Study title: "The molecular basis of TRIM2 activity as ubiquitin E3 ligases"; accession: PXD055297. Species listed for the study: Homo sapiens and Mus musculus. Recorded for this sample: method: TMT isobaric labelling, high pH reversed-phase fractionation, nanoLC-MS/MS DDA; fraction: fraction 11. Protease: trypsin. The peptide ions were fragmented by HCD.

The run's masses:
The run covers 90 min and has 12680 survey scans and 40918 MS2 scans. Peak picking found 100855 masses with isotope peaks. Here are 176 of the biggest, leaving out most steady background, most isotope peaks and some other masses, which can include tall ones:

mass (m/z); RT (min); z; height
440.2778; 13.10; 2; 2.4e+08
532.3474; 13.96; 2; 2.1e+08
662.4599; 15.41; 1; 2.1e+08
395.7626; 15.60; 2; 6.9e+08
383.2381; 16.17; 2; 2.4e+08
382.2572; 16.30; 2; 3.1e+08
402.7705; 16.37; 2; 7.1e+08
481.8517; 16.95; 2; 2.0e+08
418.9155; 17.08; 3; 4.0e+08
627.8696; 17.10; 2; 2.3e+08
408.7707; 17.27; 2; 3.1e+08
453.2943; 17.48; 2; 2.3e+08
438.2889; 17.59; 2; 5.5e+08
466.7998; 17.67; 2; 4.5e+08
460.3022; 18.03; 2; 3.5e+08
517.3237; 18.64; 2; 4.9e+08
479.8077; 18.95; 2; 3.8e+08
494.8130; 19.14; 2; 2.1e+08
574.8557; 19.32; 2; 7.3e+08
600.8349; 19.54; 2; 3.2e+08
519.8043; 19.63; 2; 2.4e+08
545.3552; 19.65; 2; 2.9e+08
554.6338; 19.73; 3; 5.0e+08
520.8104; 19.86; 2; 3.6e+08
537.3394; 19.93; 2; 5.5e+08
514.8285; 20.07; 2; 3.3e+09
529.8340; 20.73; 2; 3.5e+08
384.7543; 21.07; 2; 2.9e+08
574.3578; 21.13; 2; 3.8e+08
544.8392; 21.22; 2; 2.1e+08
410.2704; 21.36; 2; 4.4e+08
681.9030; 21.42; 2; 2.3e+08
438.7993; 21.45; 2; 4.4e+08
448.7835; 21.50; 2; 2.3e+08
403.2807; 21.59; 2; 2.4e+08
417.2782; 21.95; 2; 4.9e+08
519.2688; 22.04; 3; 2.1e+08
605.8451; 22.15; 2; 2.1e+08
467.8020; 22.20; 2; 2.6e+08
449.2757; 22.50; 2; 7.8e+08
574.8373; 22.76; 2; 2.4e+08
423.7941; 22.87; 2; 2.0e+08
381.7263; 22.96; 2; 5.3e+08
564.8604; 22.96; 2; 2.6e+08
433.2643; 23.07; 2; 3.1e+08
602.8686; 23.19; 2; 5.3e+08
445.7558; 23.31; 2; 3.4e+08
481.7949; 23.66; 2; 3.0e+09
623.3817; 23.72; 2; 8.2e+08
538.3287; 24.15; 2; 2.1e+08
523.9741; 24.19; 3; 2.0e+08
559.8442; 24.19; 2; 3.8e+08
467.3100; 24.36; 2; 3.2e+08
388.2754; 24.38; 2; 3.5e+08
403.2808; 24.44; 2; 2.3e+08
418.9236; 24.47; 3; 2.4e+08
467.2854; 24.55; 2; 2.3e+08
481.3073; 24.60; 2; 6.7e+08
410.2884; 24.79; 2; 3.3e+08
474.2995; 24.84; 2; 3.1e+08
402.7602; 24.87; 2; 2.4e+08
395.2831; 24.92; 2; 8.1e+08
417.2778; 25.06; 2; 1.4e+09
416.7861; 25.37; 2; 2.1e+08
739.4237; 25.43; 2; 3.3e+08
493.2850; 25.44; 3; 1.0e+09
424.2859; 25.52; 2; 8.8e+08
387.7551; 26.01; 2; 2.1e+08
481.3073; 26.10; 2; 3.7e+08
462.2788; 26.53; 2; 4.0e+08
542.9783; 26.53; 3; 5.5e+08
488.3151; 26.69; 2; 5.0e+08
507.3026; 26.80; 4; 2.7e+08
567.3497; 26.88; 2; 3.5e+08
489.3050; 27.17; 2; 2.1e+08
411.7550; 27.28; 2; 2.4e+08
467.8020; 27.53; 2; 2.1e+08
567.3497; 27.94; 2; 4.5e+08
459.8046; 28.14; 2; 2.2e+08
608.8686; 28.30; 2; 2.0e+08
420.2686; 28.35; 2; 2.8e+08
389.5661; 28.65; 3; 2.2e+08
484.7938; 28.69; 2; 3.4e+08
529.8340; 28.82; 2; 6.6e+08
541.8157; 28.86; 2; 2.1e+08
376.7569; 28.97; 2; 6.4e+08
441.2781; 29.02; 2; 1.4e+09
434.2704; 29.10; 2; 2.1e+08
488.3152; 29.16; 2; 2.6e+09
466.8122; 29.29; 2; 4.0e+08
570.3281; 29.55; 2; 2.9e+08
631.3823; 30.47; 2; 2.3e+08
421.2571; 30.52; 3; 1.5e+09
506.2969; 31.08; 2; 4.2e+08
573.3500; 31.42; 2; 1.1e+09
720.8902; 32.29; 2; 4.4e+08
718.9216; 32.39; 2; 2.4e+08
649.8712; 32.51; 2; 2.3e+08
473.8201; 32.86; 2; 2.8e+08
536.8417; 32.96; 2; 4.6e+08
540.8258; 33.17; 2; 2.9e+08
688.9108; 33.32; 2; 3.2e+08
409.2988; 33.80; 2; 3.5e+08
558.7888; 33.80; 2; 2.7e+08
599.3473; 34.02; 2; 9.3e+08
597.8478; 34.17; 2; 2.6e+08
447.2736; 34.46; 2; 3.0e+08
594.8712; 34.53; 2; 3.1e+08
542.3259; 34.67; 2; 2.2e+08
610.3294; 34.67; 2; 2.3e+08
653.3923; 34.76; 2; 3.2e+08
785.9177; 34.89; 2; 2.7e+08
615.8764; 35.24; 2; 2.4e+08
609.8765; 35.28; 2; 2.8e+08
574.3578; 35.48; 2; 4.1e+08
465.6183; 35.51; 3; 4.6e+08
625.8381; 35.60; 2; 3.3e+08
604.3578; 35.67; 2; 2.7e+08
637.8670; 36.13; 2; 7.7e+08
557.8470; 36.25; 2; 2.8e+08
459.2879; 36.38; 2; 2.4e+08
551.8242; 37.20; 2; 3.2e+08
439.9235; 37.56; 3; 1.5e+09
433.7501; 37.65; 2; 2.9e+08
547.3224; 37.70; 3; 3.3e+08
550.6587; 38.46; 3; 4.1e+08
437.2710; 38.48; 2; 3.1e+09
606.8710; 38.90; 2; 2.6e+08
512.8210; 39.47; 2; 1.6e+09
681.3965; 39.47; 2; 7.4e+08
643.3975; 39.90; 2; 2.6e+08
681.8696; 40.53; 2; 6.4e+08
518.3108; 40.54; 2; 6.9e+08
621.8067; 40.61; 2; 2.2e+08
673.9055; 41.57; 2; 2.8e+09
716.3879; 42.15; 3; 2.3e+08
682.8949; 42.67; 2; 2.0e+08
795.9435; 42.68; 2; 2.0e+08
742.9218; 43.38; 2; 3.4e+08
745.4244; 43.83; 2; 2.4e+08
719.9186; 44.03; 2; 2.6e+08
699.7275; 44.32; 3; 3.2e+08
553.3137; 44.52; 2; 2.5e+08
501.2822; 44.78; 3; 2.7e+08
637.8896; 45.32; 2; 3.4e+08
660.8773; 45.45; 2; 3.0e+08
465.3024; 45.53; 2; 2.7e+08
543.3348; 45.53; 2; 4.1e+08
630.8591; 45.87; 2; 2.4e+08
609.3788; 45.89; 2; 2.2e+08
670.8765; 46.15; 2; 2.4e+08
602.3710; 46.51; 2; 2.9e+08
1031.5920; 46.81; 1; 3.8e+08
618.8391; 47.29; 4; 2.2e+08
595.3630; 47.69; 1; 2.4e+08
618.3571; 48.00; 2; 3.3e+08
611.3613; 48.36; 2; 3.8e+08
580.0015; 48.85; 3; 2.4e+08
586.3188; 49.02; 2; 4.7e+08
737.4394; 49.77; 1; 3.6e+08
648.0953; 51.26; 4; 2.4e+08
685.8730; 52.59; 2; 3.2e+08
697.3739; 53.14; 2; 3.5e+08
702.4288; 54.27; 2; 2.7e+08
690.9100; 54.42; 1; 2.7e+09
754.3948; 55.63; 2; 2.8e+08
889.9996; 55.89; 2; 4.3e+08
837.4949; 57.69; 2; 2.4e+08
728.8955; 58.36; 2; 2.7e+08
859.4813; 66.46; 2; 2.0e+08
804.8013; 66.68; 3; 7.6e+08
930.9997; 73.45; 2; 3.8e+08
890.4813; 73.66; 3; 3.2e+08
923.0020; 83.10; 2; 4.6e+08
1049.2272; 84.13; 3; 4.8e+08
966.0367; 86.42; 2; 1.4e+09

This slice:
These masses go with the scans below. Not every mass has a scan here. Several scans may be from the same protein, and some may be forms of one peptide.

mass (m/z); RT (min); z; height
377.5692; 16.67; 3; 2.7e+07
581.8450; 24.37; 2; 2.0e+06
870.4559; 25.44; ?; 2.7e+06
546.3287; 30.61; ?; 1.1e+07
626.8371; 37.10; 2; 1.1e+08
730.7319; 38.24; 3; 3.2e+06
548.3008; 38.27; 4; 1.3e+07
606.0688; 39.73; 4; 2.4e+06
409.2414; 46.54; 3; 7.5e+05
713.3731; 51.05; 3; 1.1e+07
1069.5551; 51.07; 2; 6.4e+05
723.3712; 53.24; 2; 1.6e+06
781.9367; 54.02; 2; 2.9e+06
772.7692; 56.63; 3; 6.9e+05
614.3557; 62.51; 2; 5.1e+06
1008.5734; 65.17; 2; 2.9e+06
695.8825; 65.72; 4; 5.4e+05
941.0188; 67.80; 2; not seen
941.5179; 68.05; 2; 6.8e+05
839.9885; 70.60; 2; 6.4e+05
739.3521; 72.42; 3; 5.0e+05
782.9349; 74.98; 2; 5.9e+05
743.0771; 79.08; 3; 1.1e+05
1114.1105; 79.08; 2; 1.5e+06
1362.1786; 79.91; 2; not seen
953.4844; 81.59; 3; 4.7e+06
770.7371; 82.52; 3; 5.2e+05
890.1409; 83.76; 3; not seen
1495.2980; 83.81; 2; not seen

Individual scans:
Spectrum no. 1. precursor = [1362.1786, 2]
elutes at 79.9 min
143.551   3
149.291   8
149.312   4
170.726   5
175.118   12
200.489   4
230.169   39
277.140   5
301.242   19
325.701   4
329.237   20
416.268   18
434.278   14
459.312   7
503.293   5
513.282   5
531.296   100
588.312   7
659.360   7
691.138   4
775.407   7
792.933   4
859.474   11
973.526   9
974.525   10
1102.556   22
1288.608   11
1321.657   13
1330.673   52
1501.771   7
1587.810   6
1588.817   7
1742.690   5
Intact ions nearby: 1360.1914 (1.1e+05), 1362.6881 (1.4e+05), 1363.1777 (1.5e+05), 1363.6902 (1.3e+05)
Likeliest peptide: (+229.16)-VSN(+0.98)GAGSM(+15.99)SVSLVADENPFAQGALR (90%)
What each peak is: y1 175.118, intact tag 230.169, a1 301.242, b1 329.237, b2 416.268, a3 503.293, b3-18 513.282, b3 531.296, b4 588.312, b5 659.360, y8 859.474, y9 973.526, y9+i 974.525, y10 1102.556, y12 1288.608, y15 1587.810, y15+i 1588.817

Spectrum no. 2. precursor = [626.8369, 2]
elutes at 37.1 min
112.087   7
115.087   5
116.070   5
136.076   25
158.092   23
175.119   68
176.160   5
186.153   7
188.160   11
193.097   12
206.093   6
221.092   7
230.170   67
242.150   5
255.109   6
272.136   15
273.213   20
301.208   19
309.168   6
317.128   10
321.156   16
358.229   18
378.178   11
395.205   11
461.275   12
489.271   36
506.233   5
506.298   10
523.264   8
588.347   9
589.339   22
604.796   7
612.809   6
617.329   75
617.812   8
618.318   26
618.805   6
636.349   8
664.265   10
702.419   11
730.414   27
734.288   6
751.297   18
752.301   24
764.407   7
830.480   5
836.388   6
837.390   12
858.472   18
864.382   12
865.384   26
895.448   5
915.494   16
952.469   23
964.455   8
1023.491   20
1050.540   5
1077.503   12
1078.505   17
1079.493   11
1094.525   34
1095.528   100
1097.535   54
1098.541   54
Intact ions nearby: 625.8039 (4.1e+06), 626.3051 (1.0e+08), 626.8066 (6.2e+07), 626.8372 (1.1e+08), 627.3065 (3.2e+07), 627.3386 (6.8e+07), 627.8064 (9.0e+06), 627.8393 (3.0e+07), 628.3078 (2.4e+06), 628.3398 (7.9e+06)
Likeliest peptide: (+229.16)-AGMQLQGYR (99%)
What each peak is: immonium R-17 112.087, immonium Y 136.076, y1-17 158.092, y1 175.119, internal GY-28 193.097, internal GY 221.092, intact tag 230.170, internal QL 242.150, a1 273.213, b1 301.208, internal GMQ 317.128, y2-17 321.156, b2 358.229, y3-17 378.178, y3 395.205, a3 461.275, b3 489.271, y4-17 506.233, y4 523.264, b4 617.329, y5 636.349, a5 702.419, b5 730.414, y6 764.407, a6 830.480, b6 858.472, y7 895.448, b7 915.494, y8 952.469

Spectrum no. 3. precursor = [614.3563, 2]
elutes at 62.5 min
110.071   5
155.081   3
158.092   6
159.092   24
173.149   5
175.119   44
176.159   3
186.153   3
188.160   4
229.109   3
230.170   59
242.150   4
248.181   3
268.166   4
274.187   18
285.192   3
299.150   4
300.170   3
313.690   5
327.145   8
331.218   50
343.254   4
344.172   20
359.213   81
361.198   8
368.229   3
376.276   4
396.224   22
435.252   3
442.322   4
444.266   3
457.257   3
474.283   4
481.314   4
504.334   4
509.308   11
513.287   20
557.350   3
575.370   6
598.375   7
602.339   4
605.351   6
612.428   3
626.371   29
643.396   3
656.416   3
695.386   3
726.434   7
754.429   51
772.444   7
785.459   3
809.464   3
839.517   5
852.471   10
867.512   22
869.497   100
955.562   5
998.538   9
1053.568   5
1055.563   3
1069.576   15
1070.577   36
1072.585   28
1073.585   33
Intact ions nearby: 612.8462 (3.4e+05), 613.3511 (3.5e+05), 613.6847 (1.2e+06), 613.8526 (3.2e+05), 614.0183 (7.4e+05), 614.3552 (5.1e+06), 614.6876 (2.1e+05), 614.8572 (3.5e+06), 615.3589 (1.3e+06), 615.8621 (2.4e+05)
Likeliest peptide: (+229.16)-EPGLQIWR (99%)
What each peak is: internal PG 155.081, y1-17 158.092, immonium W 159.092, y1 175.119, intact tag 230.170, internal LQ 242.150, internal PGL 268.166, internal IW 300.170, a1 331.218, y2-17 344.172, b1 359.213, y2 361.198, internal PGLQ 396.224, y7^2 435.252, y3-17 457.257, y3 474.283, internal PGLQI 509.308, b3 513.287, a4 598.375, y4 602.339, parent-18^2 605.351, b4 626.371, internal PGLQIW 695.386, a5 726.434, b5 754.429, y6 772.444, a6 839.517, y7-17 852.471, b6 867.512, y7 869.497
Probably mixed in: (+229.16)-VDLVEAAEAHAQK(+229.16)/3 at m/z 613.68, with y1 376.276, b2 444.266, y2 504.334, b3 557.350, y3 575.370, b4 656.416, b5 785.459

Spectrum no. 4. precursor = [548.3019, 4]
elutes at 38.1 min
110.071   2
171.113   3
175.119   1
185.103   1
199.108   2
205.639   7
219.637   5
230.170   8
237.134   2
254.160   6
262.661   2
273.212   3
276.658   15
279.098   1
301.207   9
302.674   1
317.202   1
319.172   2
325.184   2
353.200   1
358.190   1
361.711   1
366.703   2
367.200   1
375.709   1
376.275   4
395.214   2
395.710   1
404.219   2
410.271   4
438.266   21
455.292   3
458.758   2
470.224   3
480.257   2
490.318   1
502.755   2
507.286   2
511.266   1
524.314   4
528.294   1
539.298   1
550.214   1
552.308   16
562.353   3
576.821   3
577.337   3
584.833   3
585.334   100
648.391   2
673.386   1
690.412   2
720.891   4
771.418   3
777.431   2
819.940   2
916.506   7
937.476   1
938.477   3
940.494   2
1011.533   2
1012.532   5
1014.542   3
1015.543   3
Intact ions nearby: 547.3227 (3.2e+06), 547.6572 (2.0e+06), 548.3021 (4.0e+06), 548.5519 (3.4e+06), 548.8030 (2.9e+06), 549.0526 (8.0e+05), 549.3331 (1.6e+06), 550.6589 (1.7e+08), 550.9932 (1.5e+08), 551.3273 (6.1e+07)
Likeliest peptide: (+229.16)-AHNPTGVDPRPEQWK(+229.16) (99%)
What each peak is: immonium H 110.071, internal PT-28 171.113, internal PT 199.108, b2^2 219.637, intact tag 230.170, internal PR 254.160, a1 273.212, b3^2 276.658, b1 301.207, b4^2 325.184, b5-18^2 366.703, b5^2 375.709, y1 376.275, b6-18^2 395.214, b6^2 404.219, a2 410.271, b2 438.266, y5^2 458.758, internal PTGVD 470.224, internal PRPE 480.257, b8-17^2 502.755, b8^2 511.266, a3 524.314, y6-17^2 528.294, b3 552.308, y2 562.353, y7-17^2 576.821, y7^2 585.334, y3-17 673.386, y3 690.412, y10^2 720.891, y11^2 771.418, y12^2 819.940, y5 916.506

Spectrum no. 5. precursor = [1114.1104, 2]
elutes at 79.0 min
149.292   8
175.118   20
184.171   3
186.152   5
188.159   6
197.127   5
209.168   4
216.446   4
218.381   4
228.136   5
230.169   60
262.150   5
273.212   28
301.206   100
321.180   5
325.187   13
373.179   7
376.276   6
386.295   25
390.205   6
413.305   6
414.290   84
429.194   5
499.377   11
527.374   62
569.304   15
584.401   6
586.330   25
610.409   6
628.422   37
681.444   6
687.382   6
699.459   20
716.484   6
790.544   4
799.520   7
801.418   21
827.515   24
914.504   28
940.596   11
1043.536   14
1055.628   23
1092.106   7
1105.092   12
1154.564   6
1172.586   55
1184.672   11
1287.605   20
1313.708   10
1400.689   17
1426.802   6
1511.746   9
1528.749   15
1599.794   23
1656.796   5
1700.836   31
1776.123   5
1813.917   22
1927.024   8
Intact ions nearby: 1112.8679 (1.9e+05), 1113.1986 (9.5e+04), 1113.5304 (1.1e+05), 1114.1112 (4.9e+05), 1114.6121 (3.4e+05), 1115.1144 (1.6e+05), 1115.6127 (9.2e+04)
Likeliest peptide: (+229.16)-AILTAQLDEELGGTPVQSR (99%)
What each peak is: y1 175.118, internal PV 197.127, intact tag 230.169, y2 262.150, a1 273.212, b1 301.206, internal PVQ 325.187, y3-17 373.179, a2 386.295, y3 390.205, b2 414.290, internal EELG 429.194, a3 499.377, b3 527.374, y5-17 569.304, y5 586.330, b4-18 610.409, b4 628.422, b5-18 681.444, y6 687.382, b5 699.459, a6 799.520, y8 801.418, b6 827.515, y9 914.504, b7 940.596, y10 1043.536, b8 1055.628, parent-18^2 1105.092, y11-18 1154.564, y11 1172.586, b9 1184.672, y12 1287.605, b10 1313.708, y13 1400.689, b11 1426.802, y14-17 1511.746, y14 1528.749, y15 1599.794, y16 1700.836, y17 1813.917, y18 1927.024

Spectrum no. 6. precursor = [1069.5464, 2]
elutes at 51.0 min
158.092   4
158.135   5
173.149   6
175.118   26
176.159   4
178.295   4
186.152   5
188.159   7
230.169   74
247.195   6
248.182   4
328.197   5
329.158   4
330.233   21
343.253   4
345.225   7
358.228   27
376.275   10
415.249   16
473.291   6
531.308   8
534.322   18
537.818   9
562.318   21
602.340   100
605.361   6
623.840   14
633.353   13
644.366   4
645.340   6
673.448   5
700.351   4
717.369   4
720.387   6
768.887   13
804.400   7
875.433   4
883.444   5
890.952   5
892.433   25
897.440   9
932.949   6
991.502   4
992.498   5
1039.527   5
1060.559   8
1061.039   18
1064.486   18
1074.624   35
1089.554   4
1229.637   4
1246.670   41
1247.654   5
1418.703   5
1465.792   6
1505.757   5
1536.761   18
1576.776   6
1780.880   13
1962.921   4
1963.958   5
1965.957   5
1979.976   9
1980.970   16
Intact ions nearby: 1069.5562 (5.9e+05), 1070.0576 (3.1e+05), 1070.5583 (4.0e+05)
Likeliest peptide: (+229.16)-QGFASGDGDK(+229.16)DAWAVR (90%)
What each peak is: y1-17 158.092, y1 175.118, intact tag 230.169, y3-17 328.197, internal AWA 329.158, a1 330.233, y3 345.225, b1 358.228, b2 415.249, internal DK(+229.16) 473.291, y4 531.308, a3 534.322, b3 562.318, y5 602.340, a4 605.361, y9^2 623.840, b4 633.353, internal DGDK(+229.16) 645.340, y6-17 700.351, y6 717.369, b5 720.387, b11^2 768.887, b12^2 804.400, y15^2 890.952, b7 892.433, b13^2 897.440, b14^2 932.949, parent-18^2 1060.559, parent-17^2 1061.039, b9 1064.486, y7 1074.624, y9-17 1229.637, y9 1246.670, y11 1418.703, y12 1505.757, b11 1536.761, y13 1576.776, y15 1780.880, b15 1963.958

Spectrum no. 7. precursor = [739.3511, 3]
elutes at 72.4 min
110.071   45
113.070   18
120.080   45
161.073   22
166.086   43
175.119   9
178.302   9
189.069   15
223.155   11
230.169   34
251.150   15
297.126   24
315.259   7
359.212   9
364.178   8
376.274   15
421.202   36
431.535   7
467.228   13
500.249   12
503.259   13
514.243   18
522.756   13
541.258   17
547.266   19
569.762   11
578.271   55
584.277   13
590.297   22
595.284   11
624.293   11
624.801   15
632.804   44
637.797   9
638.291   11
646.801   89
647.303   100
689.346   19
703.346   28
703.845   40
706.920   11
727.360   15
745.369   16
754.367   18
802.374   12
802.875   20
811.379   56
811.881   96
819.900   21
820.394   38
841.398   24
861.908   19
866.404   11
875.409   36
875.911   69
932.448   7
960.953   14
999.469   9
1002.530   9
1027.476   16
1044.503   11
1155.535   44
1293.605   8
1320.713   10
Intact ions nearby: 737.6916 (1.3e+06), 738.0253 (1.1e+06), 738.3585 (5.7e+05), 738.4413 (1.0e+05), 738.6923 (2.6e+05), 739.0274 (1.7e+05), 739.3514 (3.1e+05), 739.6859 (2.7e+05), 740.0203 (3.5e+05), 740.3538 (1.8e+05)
Likeliest peptide: (+229.16)-EGSSHNWQHITDQIGMF (99%)
What each peak is: immonium H 110.071, immonium F 120.080, internal GM-28 161.073, y1 166.086, internal GM 189.069, internal HI-28 223.155, intact tag 230.169, internal HI 251.150, y2 297.126, b1 359.212, b5^2 364.178, b6^2 421.202, y4 467.228, b7^2 514.243, b8-17^2 569.762, b8^2 578.271, b4 590.297, y5 595.284, b9-18^2 637.797, b9-17^2 638.291, b9^2 646.801, b9^2+i 647.303, b10^2 703.346, b10^2+i 703.845, b5 727.360, b12-18^2 802.374, b12-17^2 802.875, b6 841.398, b13-18^2 866.404, b13^2 875.409, b13^2+i 875.911, b7 1027.476, b8 1155.535

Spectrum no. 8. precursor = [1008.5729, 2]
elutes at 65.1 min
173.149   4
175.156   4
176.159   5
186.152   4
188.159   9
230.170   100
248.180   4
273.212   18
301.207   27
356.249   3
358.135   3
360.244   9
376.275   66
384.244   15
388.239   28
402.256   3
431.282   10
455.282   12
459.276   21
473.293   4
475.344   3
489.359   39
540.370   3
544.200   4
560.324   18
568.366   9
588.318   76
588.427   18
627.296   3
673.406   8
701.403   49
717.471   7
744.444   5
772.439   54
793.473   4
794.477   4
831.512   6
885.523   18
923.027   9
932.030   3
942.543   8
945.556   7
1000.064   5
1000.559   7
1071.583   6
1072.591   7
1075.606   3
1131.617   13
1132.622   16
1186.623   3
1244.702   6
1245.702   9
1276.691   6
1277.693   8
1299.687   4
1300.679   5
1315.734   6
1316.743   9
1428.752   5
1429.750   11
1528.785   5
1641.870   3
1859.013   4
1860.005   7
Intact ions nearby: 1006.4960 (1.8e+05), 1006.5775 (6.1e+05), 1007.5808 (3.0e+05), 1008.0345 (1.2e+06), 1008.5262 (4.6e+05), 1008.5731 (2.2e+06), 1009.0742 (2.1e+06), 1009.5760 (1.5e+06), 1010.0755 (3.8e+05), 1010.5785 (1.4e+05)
Likeliest peptide: (+229.16)-ASAELALGENNEVLK(+229.16) (99%)
What each peak is: intact tag 230.170, a1 273.212, b1 301.207, internal ENN 358.135, a2 360.244, y1 376.275, b2 388.239, a3 431.282, b3 459.276, y2 489.359, a4 560.324, b4 588.318, y3 588.427, a5 673.406, b5 701.403, y4 717.471, a6 744.444, b6 772.439, y5 831.512, b7 885.523, b8 942.543, y6 945.556, parent-17^2 1000.064, parent-17^2+i 1000.559, b9 1071.583, b9+i 1072.591, y8 1131.617, y8+i 1132.622, y9 1244.702, y9+i 1245.702, y10 1315.734, y10+i 1316.743

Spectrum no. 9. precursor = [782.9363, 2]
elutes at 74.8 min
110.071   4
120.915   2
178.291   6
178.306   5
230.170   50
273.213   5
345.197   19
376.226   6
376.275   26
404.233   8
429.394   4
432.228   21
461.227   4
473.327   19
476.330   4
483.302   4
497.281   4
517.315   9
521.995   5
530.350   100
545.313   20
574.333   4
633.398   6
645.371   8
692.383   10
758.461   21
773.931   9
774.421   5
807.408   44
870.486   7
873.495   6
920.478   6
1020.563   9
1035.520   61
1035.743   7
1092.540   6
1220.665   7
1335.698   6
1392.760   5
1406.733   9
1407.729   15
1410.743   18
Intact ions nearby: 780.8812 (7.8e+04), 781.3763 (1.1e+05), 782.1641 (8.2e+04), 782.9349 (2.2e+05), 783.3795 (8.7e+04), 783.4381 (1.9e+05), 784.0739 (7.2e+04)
Likeliest peptide: (+229.16)-DSLFDLDGPK(+229.16) (99%)
What each peak is: intact tag 230.170, b1 345.197, y1 376.275, a2 404.233, b2 432.228, y2 473.327, a3 517.315, y3 530.350, b3 545.313, y4 645.371, b4 692.383, y5 758.461, parent-18^2 773.931, parent-17^2 774.421, b5 807.408, y6 873.495, y7 1020.563, b7 1035.520, b8 1092.540, y9 1220.665

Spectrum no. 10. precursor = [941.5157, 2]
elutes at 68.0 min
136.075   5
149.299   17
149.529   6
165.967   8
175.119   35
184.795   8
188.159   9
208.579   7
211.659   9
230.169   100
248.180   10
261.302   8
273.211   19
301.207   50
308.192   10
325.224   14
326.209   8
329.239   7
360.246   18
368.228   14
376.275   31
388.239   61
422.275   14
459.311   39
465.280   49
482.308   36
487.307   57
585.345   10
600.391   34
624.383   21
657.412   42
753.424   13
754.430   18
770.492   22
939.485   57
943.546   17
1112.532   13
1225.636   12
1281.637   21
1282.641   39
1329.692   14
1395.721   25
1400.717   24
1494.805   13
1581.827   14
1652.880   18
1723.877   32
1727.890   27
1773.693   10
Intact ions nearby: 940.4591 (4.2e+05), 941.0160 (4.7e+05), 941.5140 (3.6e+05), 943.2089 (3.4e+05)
Likeliest peptide: (+229.16)-ASVLGLGDGEEAAPPLR via the M+1 peak (99%)
What each peak is: y1 175.119, intact tag 230.169, a1 273.211, b1 301.207, a2 360.246, y3-17 368.228, b2 388.239, a3 459.311, y4-17 465.280, y4 482.308, b3 487.307, b4 600.391, y6 624.383, b5 657.412, y7 753.424, y7+i 754.430, b6 770.492, y9 939.485, y13 1281.637, y13+i 1282.641

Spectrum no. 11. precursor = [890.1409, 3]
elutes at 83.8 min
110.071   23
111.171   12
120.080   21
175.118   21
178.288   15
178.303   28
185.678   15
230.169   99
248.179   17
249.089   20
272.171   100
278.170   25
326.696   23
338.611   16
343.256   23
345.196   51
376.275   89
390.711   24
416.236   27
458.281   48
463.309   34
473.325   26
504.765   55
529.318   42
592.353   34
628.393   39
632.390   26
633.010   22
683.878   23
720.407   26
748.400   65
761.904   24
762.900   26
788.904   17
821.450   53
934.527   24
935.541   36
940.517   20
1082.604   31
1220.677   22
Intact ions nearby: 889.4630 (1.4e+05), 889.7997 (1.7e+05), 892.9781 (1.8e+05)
Likeliest peptide: (+229.16)-DLPPLSSLEM(+15.99)EEFLTQESK(+229.16) via the M+1 peak (85%)
What each peak is: immonium F 120.080, intact tag 230.169, b1 345.196, y1 376.275, b2 458.281, y2 463.309, y3 592.353, y4 720.407, y5 821.450, y6 934.527

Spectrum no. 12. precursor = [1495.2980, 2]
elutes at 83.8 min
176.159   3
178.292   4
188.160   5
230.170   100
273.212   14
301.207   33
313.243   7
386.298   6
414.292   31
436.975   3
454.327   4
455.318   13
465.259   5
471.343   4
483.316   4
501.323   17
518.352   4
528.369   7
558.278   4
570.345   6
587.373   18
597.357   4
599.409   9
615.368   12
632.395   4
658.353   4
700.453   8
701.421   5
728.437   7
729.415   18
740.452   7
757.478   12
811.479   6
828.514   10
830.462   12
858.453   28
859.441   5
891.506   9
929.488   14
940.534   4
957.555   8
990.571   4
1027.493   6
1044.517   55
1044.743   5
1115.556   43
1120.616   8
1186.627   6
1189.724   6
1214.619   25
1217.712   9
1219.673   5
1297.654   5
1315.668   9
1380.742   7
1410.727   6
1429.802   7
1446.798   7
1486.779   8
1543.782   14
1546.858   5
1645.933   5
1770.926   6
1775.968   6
Likeliest peptide: (+229.16)-AISNNEADAVTLDGGLVYEAGLK(+229.16)PN (99%)
What each peak is: intact tag 230.170, a1 273.212, b1 301.207, a2 386.298, b2 414.292, internal K(+229.16)P 455.318, b3-18 483.316, b3 501.323, internal GLK(+229.16) 528.369, y3-17 570.345, y3 587.373, b4-18 597.357, internal AGLK(+229.16) 599.409, b4 615.368, y4 700.453, b5 729.415, y5-17 740.452, y5 757.478, y6-17 811.479, y6 828.514, a6 830.462, b6 858.453, b7 929.488, y7-17 940.534, y7 957.555, b8-17 1027.493, b8 1044.517, b9 1115.556, y8 1120.616, a10 1186.627, b10 1214.619, y9 1219.673, b11-18 1297.654, b11 1315.668, b23^2 1380.742, b12-18 1410.727, y12-17 1429.802, y12 1446.798, parent-17^2 1486.779, b13 1543.782, b16 1770.926, y15 1775.968

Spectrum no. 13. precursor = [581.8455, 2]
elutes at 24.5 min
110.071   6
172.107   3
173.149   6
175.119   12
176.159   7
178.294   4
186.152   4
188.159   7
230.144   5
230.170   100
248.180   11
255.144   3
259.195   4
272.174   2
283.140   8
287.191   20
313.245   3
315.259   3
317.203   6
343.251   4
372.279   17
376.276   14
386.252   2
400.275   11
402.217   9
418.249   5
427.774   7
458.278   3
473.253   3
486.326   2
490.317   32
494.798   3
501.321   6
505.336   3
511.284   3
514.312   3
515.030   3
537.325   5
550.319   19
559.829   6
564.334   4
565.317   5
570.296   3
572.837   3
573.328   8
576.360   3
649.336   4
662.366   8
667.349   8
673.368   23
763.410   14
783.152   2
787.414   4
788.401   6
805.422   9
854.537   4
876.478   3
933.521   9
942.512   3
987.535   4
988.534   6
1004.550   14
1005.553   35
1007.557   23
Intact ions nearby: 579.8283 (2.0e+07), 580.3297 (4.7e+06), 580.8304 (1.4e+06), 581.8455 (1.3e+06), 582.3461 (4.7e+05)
Likeliest peptide: (+229.16)-GITGDNK(+229.16) (90%)
What each peak is: intact tag 230.170, a1 259.195, b1 287.191, a2 372.279, y1 376.276, b2 400.275, y2 490.317, b3 501.321, parent-18^2 572.837, parent-17^2 573.328, y4 662.366, b5 673.368, y5 763.410, b6 787.414

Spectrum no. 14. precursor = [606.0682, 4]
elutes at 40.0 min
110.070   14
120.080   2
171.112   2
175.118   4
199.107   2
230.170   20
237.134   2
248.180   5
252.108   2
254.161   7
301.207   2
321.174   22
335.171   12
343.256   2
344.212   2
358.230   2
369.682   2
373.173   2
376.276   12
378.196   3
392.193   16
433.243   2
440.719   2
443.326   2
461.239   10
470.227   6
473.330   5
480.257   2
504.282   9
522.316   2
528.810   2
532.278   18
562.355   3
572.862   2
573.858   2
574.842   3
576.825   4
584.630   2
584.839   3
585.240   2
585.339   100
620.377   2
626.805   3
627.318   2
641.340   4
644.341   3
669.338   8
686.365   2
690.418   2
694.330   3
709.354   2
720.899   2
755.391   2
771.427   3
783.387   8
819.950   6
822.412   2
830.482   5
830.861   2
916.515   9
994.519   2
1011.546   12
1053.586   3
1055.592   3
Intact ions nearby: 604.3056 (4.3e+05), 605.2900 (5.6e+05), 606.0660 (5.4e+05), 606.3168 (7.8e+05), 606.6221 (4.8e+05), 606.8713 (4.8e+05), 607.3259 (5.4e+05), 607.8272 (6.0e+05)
Against scan 4, the neutral mass is about 231.07 Da heavier. Shared peaks include that scan's y1, y2, y3, y5, y7^2, y10^2, y11^2 and y12^2. Moved by the same mass, divided by the ion's charge: that scan's b2 to 669.338 (b4 here), b2^2 to 335.171 (b4^2 here), b3 to 783.387 (b5 here), b3^2 to 392.193 (b5^2 here), b4^2 to 440.719 (b6^2 here).
Likeliest peptide: (+229.16)-AC(+57.02)AHNPTGVDPRPEQWK(+229.16) (99%)
What each peak is: immonium H 110.070, internal PT-28 171.112, internal PT 199.107, intact tag 230.170, internal PR 254.161, b1 301.207, b4^2 335.171, internal TGVD 373.173, y1 376.276, b5^2 392.193, a2 433.243, b6^2 440.719, b2 461.239, internal PTGVD 470.227, internal PRPE 480.257, a3 504.282, b3 532.278, y2 562.355, y7-17^2 576.825, y7^2 585.339, b10^2 626.805, a4 641.340, b4 669.338, y3 690.418, y10^2 720.899, a5 755.391, y11^2 771.427, b5 783.387, y12^2 819.950, y5 916.515, y6-17 1055.592

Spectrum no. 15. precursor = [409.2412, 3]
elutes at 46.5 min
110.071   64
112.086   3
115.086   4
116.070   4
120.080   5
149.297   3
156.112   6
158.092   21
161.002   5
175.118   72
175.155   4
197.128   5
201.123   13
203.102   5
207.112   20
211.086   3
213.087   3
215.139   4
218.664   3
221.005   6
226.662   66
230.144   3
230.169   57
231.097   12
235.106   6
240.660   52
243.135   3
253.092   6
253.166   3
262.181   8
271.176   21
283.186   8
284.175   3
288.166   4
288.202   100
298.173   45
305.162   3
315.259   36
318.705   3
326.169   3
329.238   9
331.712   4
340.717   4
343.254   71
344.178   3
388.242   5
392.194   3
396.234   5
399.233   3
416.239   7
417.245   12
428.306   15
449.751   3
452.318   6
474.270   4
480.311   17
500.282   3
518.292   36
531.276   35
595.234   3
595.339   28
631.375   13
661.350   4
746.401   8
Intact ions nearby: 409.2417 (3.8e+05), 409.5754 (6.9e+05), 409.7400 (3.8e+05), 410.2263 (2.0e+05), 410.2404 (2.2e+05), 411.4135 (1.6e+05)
Likeliest peptide: (+229.16)-IHDLTELR (99%)
What each peak is: immonium H 110.071, immonium R-17 112.086, y1-17 158.092, y1 175.118, internal LT-18 197.128, internal TE-28 203.102, internal TE-18 213.087, internal LT 215.139, intact tag 230.169, internal TE 231.097, b2^2 240.660, internal EL 243.135, internal HD 253.092, y2-17 271.176, y2 288.202, b3^2 298.173, a1 315.259, internal LTE-18 326.169, b1 343.254, internal LTE 344.178, b5-18^2 396.234, y3-18 399.233, y3 417.245, a2 452.318, b2 480.311, y4-18 500.282, y4 518.292, b3 595.339, y5 631.375, y6 746.401

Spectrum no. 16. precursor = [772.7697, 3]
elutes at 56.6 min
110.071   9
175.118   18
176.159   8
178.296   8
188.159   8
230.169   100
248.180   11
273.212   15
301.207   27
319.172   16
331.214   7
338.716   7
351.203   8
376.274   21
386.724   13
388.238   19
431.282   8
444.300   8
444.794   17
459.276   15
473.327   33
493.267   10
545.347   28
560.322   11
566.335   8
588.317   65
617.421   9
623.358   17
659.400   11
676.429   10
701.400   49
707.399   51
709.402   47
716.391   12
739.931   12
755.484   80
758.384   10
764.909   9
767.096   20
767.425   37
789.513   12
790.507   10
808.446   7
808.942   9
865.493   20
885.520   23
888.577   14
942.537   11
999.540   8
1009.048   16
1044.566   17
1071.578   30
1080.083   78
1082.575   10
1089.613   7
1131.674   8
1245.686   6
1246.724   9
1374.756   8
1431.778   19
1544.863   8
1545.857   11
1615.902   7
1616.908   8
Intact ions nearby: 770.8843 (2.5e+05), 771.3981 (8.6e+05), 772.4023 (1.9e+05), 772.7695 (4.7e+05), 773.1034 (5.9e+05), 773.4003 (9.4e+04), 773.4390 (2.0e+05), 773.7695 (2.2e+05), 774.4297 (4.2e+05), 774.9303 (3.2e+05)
Against scan 8, the neutral mass is about 300.16 Da heavier. The peaks in common include that scan's b1, b2, b3, b4, b5, b7, b8 and b9. Moved by the same mass: scan 8's y1 to 676.429 (y4 here), y2 to 789.513 (y5 here), y3 to 888.577 (y6 here), y5 to 1131.674 (y8 here), y8 to 1431.778 (y11 here).
Likeliest peptide: (+229.16)-ASAELALGENNEVLK(+229.16)SGR (99%)
What each peak is: y1 175.118, intact tag 230.169, a1 273.212, b1 301.207, y3 319.172, y4^2 338.716, b2 388.238, a3 431.282, y6^2 444.794, b3 459.276, a4 560.322, y8^2 566.335, b4 588.317, y9^2 623.358, y4-17 659.400, y4 676.429, b5 701.400, y11^2 716.391, parent-17^3 767.096, parent-17^3+i 767.425, y5 789.513, y13^2 808.446, y13^2+i 808.942, b7 885.520, y6 888.577, b8 942.537, y17-18^2 999.540, b9 1071.578, y8 1131.674, y10 1374.756, y11 1431.778, y12 1544.863, y12+i 1545.857, y13 1615.902, y13+i 1616.908

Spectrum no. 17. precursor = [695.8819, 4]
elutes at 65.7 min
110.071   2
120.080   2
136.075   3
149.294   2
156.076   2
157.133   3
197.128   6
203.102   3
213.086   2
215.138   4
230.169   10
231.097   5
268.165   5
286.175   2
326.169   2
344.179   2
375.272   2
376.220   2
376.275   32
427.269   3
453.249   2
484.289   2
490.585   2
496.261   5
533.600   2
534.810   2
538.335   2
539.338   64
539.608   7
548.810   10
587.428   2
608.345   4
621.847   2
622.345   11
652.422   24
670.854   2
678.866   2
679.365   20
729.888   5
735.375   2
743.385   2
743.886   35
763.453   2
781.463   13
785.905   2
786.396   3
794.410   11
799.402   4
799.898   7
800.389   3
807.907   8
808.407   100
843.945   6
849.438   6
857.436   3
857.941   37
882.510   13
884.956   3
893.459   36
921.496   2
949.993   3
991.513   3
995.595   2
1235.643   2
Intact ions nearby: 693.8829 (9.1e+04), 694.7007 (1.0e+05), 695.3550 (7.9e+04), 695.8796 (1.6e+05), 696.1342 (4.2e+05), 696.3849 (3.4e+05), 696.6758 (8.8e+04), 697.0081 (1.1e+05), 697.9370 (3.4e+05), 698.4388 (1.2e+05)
Likeliest peptide: (+229.16)-K(+229.16)HENEFNEEVALTEIYK(+229.16) (99%)
What each peak is: immonium H 110.071, immonium F 120.080, immonium Y 136.075, internal LT-18 197.128, internal TE-28 203.102, internal TE-18 213.086, internal LT 215.138, intact tag 230.169, internal TE 231.097, internal ALT-18 268.165, internal ALT 286.175, internal LTE-18 326.169, internal LTE 344.179, y1 376.275, b3^2 427.269, b7^3 453.249, b4^2 484.289, b8^3 496.261, y2 539.338, b5^2 548.810, b1 587.428, b6^2 622.345, y3 652.422, b7-17^2 670.854, b7^2 679.365, b8-17^2 735.375, b8^2 743.886, y4-18 763.453, y4 781.463, b9-18^2 799.402, b9-17^2 799.898, b9^2 808.407, b10^2 857.941, y5 882.510, b11^2 893.459, b12^2 949.993, b13-18^2 991.513, y6 995.595

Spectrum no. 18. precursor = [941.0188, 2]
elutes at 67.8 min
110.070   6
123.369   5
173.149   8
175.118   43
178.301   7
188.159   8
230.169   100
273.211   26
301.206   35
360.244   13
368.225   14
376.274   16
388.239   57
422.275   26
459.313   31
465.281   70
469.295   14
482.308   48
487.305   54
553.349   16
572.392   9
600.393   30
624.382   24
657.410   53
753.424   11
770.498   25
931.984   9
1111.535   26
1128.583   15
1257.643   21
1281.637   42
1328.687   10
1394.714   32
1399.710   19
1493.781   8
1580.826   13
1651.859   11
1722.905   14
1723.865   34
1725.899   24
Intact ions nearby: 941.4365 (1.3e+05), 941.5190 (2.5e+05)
Likeliest peptide: (+229.16)-ASVLGLGDGEEAAPPLR (99%)
What each peak is: y1 175.118, intact tag 230.169, a1 273.211, b1 301.206, a2 360.244, y3-17 368.225, b2 388.239, a3 459.313, y4-17 465.281, b3-18 469.295, y4 482.308, b3 487.305, y5 553.349, a4 572.392, b4 600.393, y6 624.382, b5 657.410, y7 753.424, b6 770.498, y11 1111.535, b11 1257.643, y13 1281.637, b12 1328.687, y14 1394.714, b13 1399.710, y15 1493.781, y16 1580.826

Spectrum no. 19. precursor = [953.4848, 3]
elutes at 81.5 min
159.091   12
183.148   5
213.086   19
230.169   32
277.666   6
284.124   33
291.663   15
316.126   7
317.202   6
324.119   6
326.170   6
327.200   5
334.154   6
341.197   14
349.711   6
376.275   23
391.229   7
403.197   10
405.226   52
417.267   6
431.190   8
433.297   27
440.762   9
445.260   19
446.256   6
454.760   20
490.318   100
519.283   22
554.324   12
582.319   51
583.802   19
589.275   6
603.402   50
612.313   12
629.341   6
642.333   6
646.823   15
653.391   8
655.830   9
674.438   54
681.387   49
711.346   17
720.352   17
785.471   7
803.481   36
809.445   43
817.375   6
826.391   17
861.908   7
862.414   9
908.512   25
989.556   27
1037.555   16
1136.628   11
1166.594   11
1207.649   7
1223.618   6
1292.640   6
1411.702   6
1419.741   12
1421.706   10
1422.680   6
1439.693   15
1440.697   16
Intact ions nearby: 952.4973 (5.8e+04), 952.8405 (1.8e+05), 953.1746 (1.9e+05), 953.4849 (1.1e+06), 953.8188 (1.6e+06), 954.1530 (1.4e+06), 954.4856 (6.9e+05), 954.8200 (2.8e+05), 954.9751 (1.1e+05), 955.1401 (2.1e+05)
Likeliest peptide: (+229.16)-SQHVQVEEGSEPDAFWEALGGK(+229.16) (99%)
What each peak is: immonium W 159.091, internal PD 213.086, intact tag 230.169, internal PDA 284.124, b3^2 291.663, internal WE 316.126, b1 317.202, internal VQV 327.200, internal FW 334.154, b4^2 341.197, y1 376.275, b5^2 405.226, a2 417.267, internal PDAF 431.190, y2 433.297, b2 445.260, b6^2 454.760, y3 490.318, b7^2 519.283, a3 554.324, b3 582.319, b8^2 583.802, y4 603.402, b9^2 612.313, b10-18^2 646.823, a4 653.391, b10^2 655.830, y5 674.438, b4 681.387, b11-18^2 711.346, b11^2 720.352, y6-18 785.471, y6 803.481, b5 809.445, b13^2 826.391, b14^2 861.908, b14^2+i 862.414, b6 908.512, y7 989.556, b7 1037.555, y8 1136.628, b8 1166.594, b9 1223.618, b10-18 1292.640, a11 1411.702, y11 1419.741, b11 1439.693, b11+i 1440.697

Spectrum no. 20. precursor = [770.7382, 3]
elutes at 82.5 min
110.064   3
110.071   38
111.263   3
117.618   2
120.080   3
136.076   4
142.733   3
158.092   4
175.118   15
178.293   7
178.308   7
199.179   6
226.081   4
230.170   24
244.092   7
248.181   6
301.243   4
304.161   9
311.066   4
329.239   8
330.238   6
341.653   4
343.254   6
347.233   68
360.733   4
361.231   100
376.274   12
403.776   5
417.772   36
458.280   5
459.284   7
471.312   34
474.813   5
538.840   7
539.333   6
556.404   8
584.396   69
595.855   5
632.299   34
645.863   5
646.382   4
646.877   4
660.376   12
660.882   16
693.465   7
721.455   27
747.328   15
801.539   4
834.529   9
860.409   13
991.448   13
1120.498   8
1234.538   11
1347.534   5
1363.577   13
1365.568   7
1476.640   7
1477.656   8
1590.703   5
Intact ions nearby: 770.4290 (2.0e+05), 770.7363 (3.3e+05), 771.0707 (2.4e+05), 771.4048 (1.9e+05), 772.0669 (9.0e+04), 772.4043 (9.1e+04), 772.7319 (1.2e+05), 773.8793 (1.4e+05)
Likeliest peptide: (+229.16)-IQLHLIENEMLDAQEER (99%)
What each peak is: immonium H 110.071, y1-17 158.092, y1 175.118, internal EN-18 226.081, intact tag 230.170, internal EN 244.092, y2 304.161, b1 343.254, b4^2 361.231, b5^2 417.772, b2 471.312, b7^2 538.840, a3 556.404, b3 584.396, b8^2 595.855, y5 632.299, b9^2 660.376, b9^2+i 660.882, b4 721.455, y6 747.328, y7 860.409, y8 991.448, y9 1120.498, y10 1234.538, y11 1363.577

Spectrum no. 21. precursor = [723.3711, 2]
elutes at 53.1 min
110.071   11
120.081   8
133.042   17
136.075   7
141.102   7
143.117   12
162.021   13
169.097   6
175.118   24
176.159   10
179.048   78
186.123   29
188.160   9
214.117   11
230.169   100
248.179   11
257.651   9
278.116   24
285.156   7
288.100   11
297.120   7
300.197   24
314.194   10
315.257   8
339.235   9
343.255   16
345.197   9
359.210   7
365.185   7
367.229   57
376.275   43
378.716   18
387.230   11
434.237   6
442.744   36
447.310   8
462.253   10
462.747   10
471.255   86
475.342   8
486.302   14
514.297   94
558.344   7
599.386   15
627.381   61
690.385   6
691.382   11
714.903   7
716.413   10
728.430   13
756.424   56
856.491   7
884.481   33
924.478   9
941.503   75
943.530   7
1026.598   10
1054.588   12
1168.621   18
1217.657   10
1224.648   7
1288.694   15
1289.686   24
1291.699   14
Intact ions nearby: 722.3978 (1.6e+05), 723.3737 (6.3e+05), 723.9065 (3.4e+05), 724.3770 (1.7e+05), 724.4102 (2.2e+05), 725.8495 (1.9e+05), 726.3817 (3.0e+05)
Likeliest peptide: (+229.16)-HFIEQGINVC(+57.02) (99%)
What each peak is: immonium H 110.071, immonium F 120.081, immonium C(cam) 133.042, y1 179.048, internal NV-28 186.123, internal NV 214.117, intact tag 230.169, y2 278.116, internal GIN 285.156, a1 339.235, b1 367.229, b5^2 442.744, b6-18^2 462.253, b6-17^2 462.747, b6^2 471.255, a2 486.302, b2 514.297, a3 599.386, b3 627.381, a4 728.430, b4 756.424, a5 856.491, b5 884.481, b6-17 924.478, b6 941.503, a7 1026.598, b7 1054.588, b8 1168.621

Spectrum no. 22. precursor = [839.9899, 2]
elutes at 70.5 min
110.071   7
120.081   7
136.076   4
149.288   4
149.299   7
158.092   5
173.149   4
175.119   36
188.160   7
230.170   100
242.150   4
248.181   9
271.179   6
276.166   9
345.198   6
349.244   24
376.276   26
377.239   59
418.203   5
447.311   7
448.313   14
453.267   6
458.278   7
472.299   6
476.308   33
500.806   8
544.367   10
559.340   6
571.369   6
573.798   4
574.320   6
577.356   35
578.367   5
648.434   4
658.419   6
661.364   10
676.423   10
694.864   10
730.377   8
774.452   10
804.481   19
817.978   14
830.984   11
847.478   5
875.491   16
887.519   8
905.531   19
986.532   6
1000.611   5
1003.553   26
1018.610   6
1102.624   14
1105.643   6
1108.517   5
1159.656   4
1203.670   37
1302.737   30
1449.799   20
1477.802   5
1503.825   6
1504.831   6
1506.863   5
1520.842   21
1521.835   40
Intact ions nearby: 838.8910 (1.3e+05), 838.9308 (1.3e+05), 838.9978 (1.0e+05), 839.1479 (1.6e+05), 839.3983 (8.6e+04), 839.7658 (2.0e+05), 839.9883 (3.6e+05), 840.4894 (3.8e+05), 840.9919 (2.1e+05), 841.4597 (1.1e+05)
Likeliest peptide: (+229.16)-FVTVQTISGTGALR (99%)
What each peak is: immonium F 120.081, y1-17 158.092, y1 175.119, intact tag 230.170, internal GAL 242.150, y2-17 271.179, a1 349.244, b1 377.239, a2 448.313, b2 476.308, b3-18 559.340, b3 577.356, b4-18 658.419, y7 661.364, b4 676.423, y8 774.452, b5 804.481, parent-18^2 830.984, y9 875.491, b6-18 887.519, b6 905.531, y10-17 986.532, b7-18 1000.611, y10 1003.553, b7 1018.610, y11 1102.624, b8 1105.643, y12 1203.670, y13 1302.737

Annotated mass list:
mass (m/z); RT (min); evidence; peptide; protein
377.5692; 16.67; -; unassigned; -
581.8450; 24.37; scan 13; (+229.16)-GITGDNK(+229.16); Wdr19
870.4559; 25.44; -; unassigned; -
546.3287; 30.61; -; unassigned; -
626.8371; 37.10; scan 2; (+229.16)-AGMQLQGYR; Got2
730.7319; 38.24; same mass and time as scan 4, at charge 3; (+229.16)-AHNPTGVDPRPEQWK(+229.16); Got2
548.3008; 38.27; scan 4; (+229.16)-AHNPTGVDPRPEQWK(+229.16); Got2
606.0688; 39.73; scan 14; (+229.16)-AC(+57.02)AHNPTGVDPRPEQWK(+229.16); Got2
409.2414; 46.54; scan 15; (+229.16)-IHDLTELR; Wdr19
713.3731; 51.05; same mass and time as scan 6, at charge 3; (+229.16)-QGFASGDGDK(+229.16)DAWAVR; Got2
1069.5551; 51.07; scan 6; (+229.16)-QGFASGDGDK(+229.16)DAWAVR; Got2
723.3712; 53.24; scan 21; (+229.16)-HFIEQGINVC(+57.02); Got2
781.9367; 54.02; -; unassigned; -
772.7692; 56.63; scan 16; (+229.16)-ASAELALGENNEVLK(+229.16)SGR; Got2
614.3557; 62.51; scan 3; (+229.16)-EPGLQIWR; Gsn
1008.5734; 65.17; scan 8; (+229.16)-ASAELALGENNEVLK(+229.16); Got2
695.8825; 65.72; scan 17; (+229.16)-K(+229.16)HENEFNEEVALTEIYK(+229.16); Plxnc1
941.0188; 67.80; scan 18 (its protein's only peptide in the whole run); (+229.16)-ASVLGLGDGEEAAPPLR; Znf687 (rests on one peptide)
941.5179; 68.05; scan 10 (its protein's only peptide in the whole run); (+229.16)-ASVLGLGDGEEAAPPLR via the M+1 peak; Znf687 (rests on one peptide)
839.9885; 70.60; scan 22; (+229.16)-FVTVQTISGTGALR; Got2
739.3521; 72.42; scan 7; (+229.16)-EGSSHNWQHITDQIGMF; Got2
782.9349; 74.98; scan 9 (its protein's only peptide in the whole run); (+229.16)-DSLFDLDGPK(+229.16); Phf23 (rests on one peptide)
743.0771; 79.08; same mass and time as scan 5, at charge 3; (+229.16)-AILTAQLDEELGGTPVQSR; Gsn
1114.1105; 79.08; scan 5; (+229.16)-AILTAQLDEELGGTPVQSR; Gsn
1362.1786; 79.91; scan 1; (+229.16)-VSN(+0.98)GAGSM(+15.99)SVSLVADENPFAQGALR; Gsn
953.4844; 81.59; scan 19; (+229.16)-SQHVQVEEGSEPDAFWEALGGK(+229.16); Gsn
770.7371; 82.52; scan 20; (+229.16)-IQLHLIENEMLDAQEER; Wdr19
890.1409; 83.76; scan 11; (+229.16)-DLPPLSSLEM(+15.99)EEFLTQESK(+229.16) via the M+1 peak; Plxnc1
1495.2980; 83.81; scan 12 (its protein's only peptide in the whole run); (+229.16)-AISNNEADAVTLDGGLVYEAGLK(+229.16)PN; TF of Bos taurus, a contaminant (rests on one peptide)

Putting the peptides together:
- Scans 1, 3, 5 and 19: 4 peptides of Gelsolin (Gsn, P13020). These scans cover residues 63-70, 301-325, 505-523 and 625-646 of its 780 residues.
- Scans 2, 4, 6, 7, 8, 14, 16, 21 and 22: 9 peptides of Aspartate aminotransferase, mitochondrial (Got2, P05202). These scans cover residues 108-139, 172-180, 211-227, 247-272 and 365-381 of its 430 residues.
- Scans 11 and 17: 2 peptides of Plexin-C1 (Plxnc1, Q9QZC2). These scans cover residues 1497-1532 of its 1574 residues.
- Scans 13, 15 and 20: 3 peptides of WD repeat-containing protein 19 (Wdr19, Q3UGF1). These scans cover residues 300-307, 448-464 and 801-807 of its 1341 residues.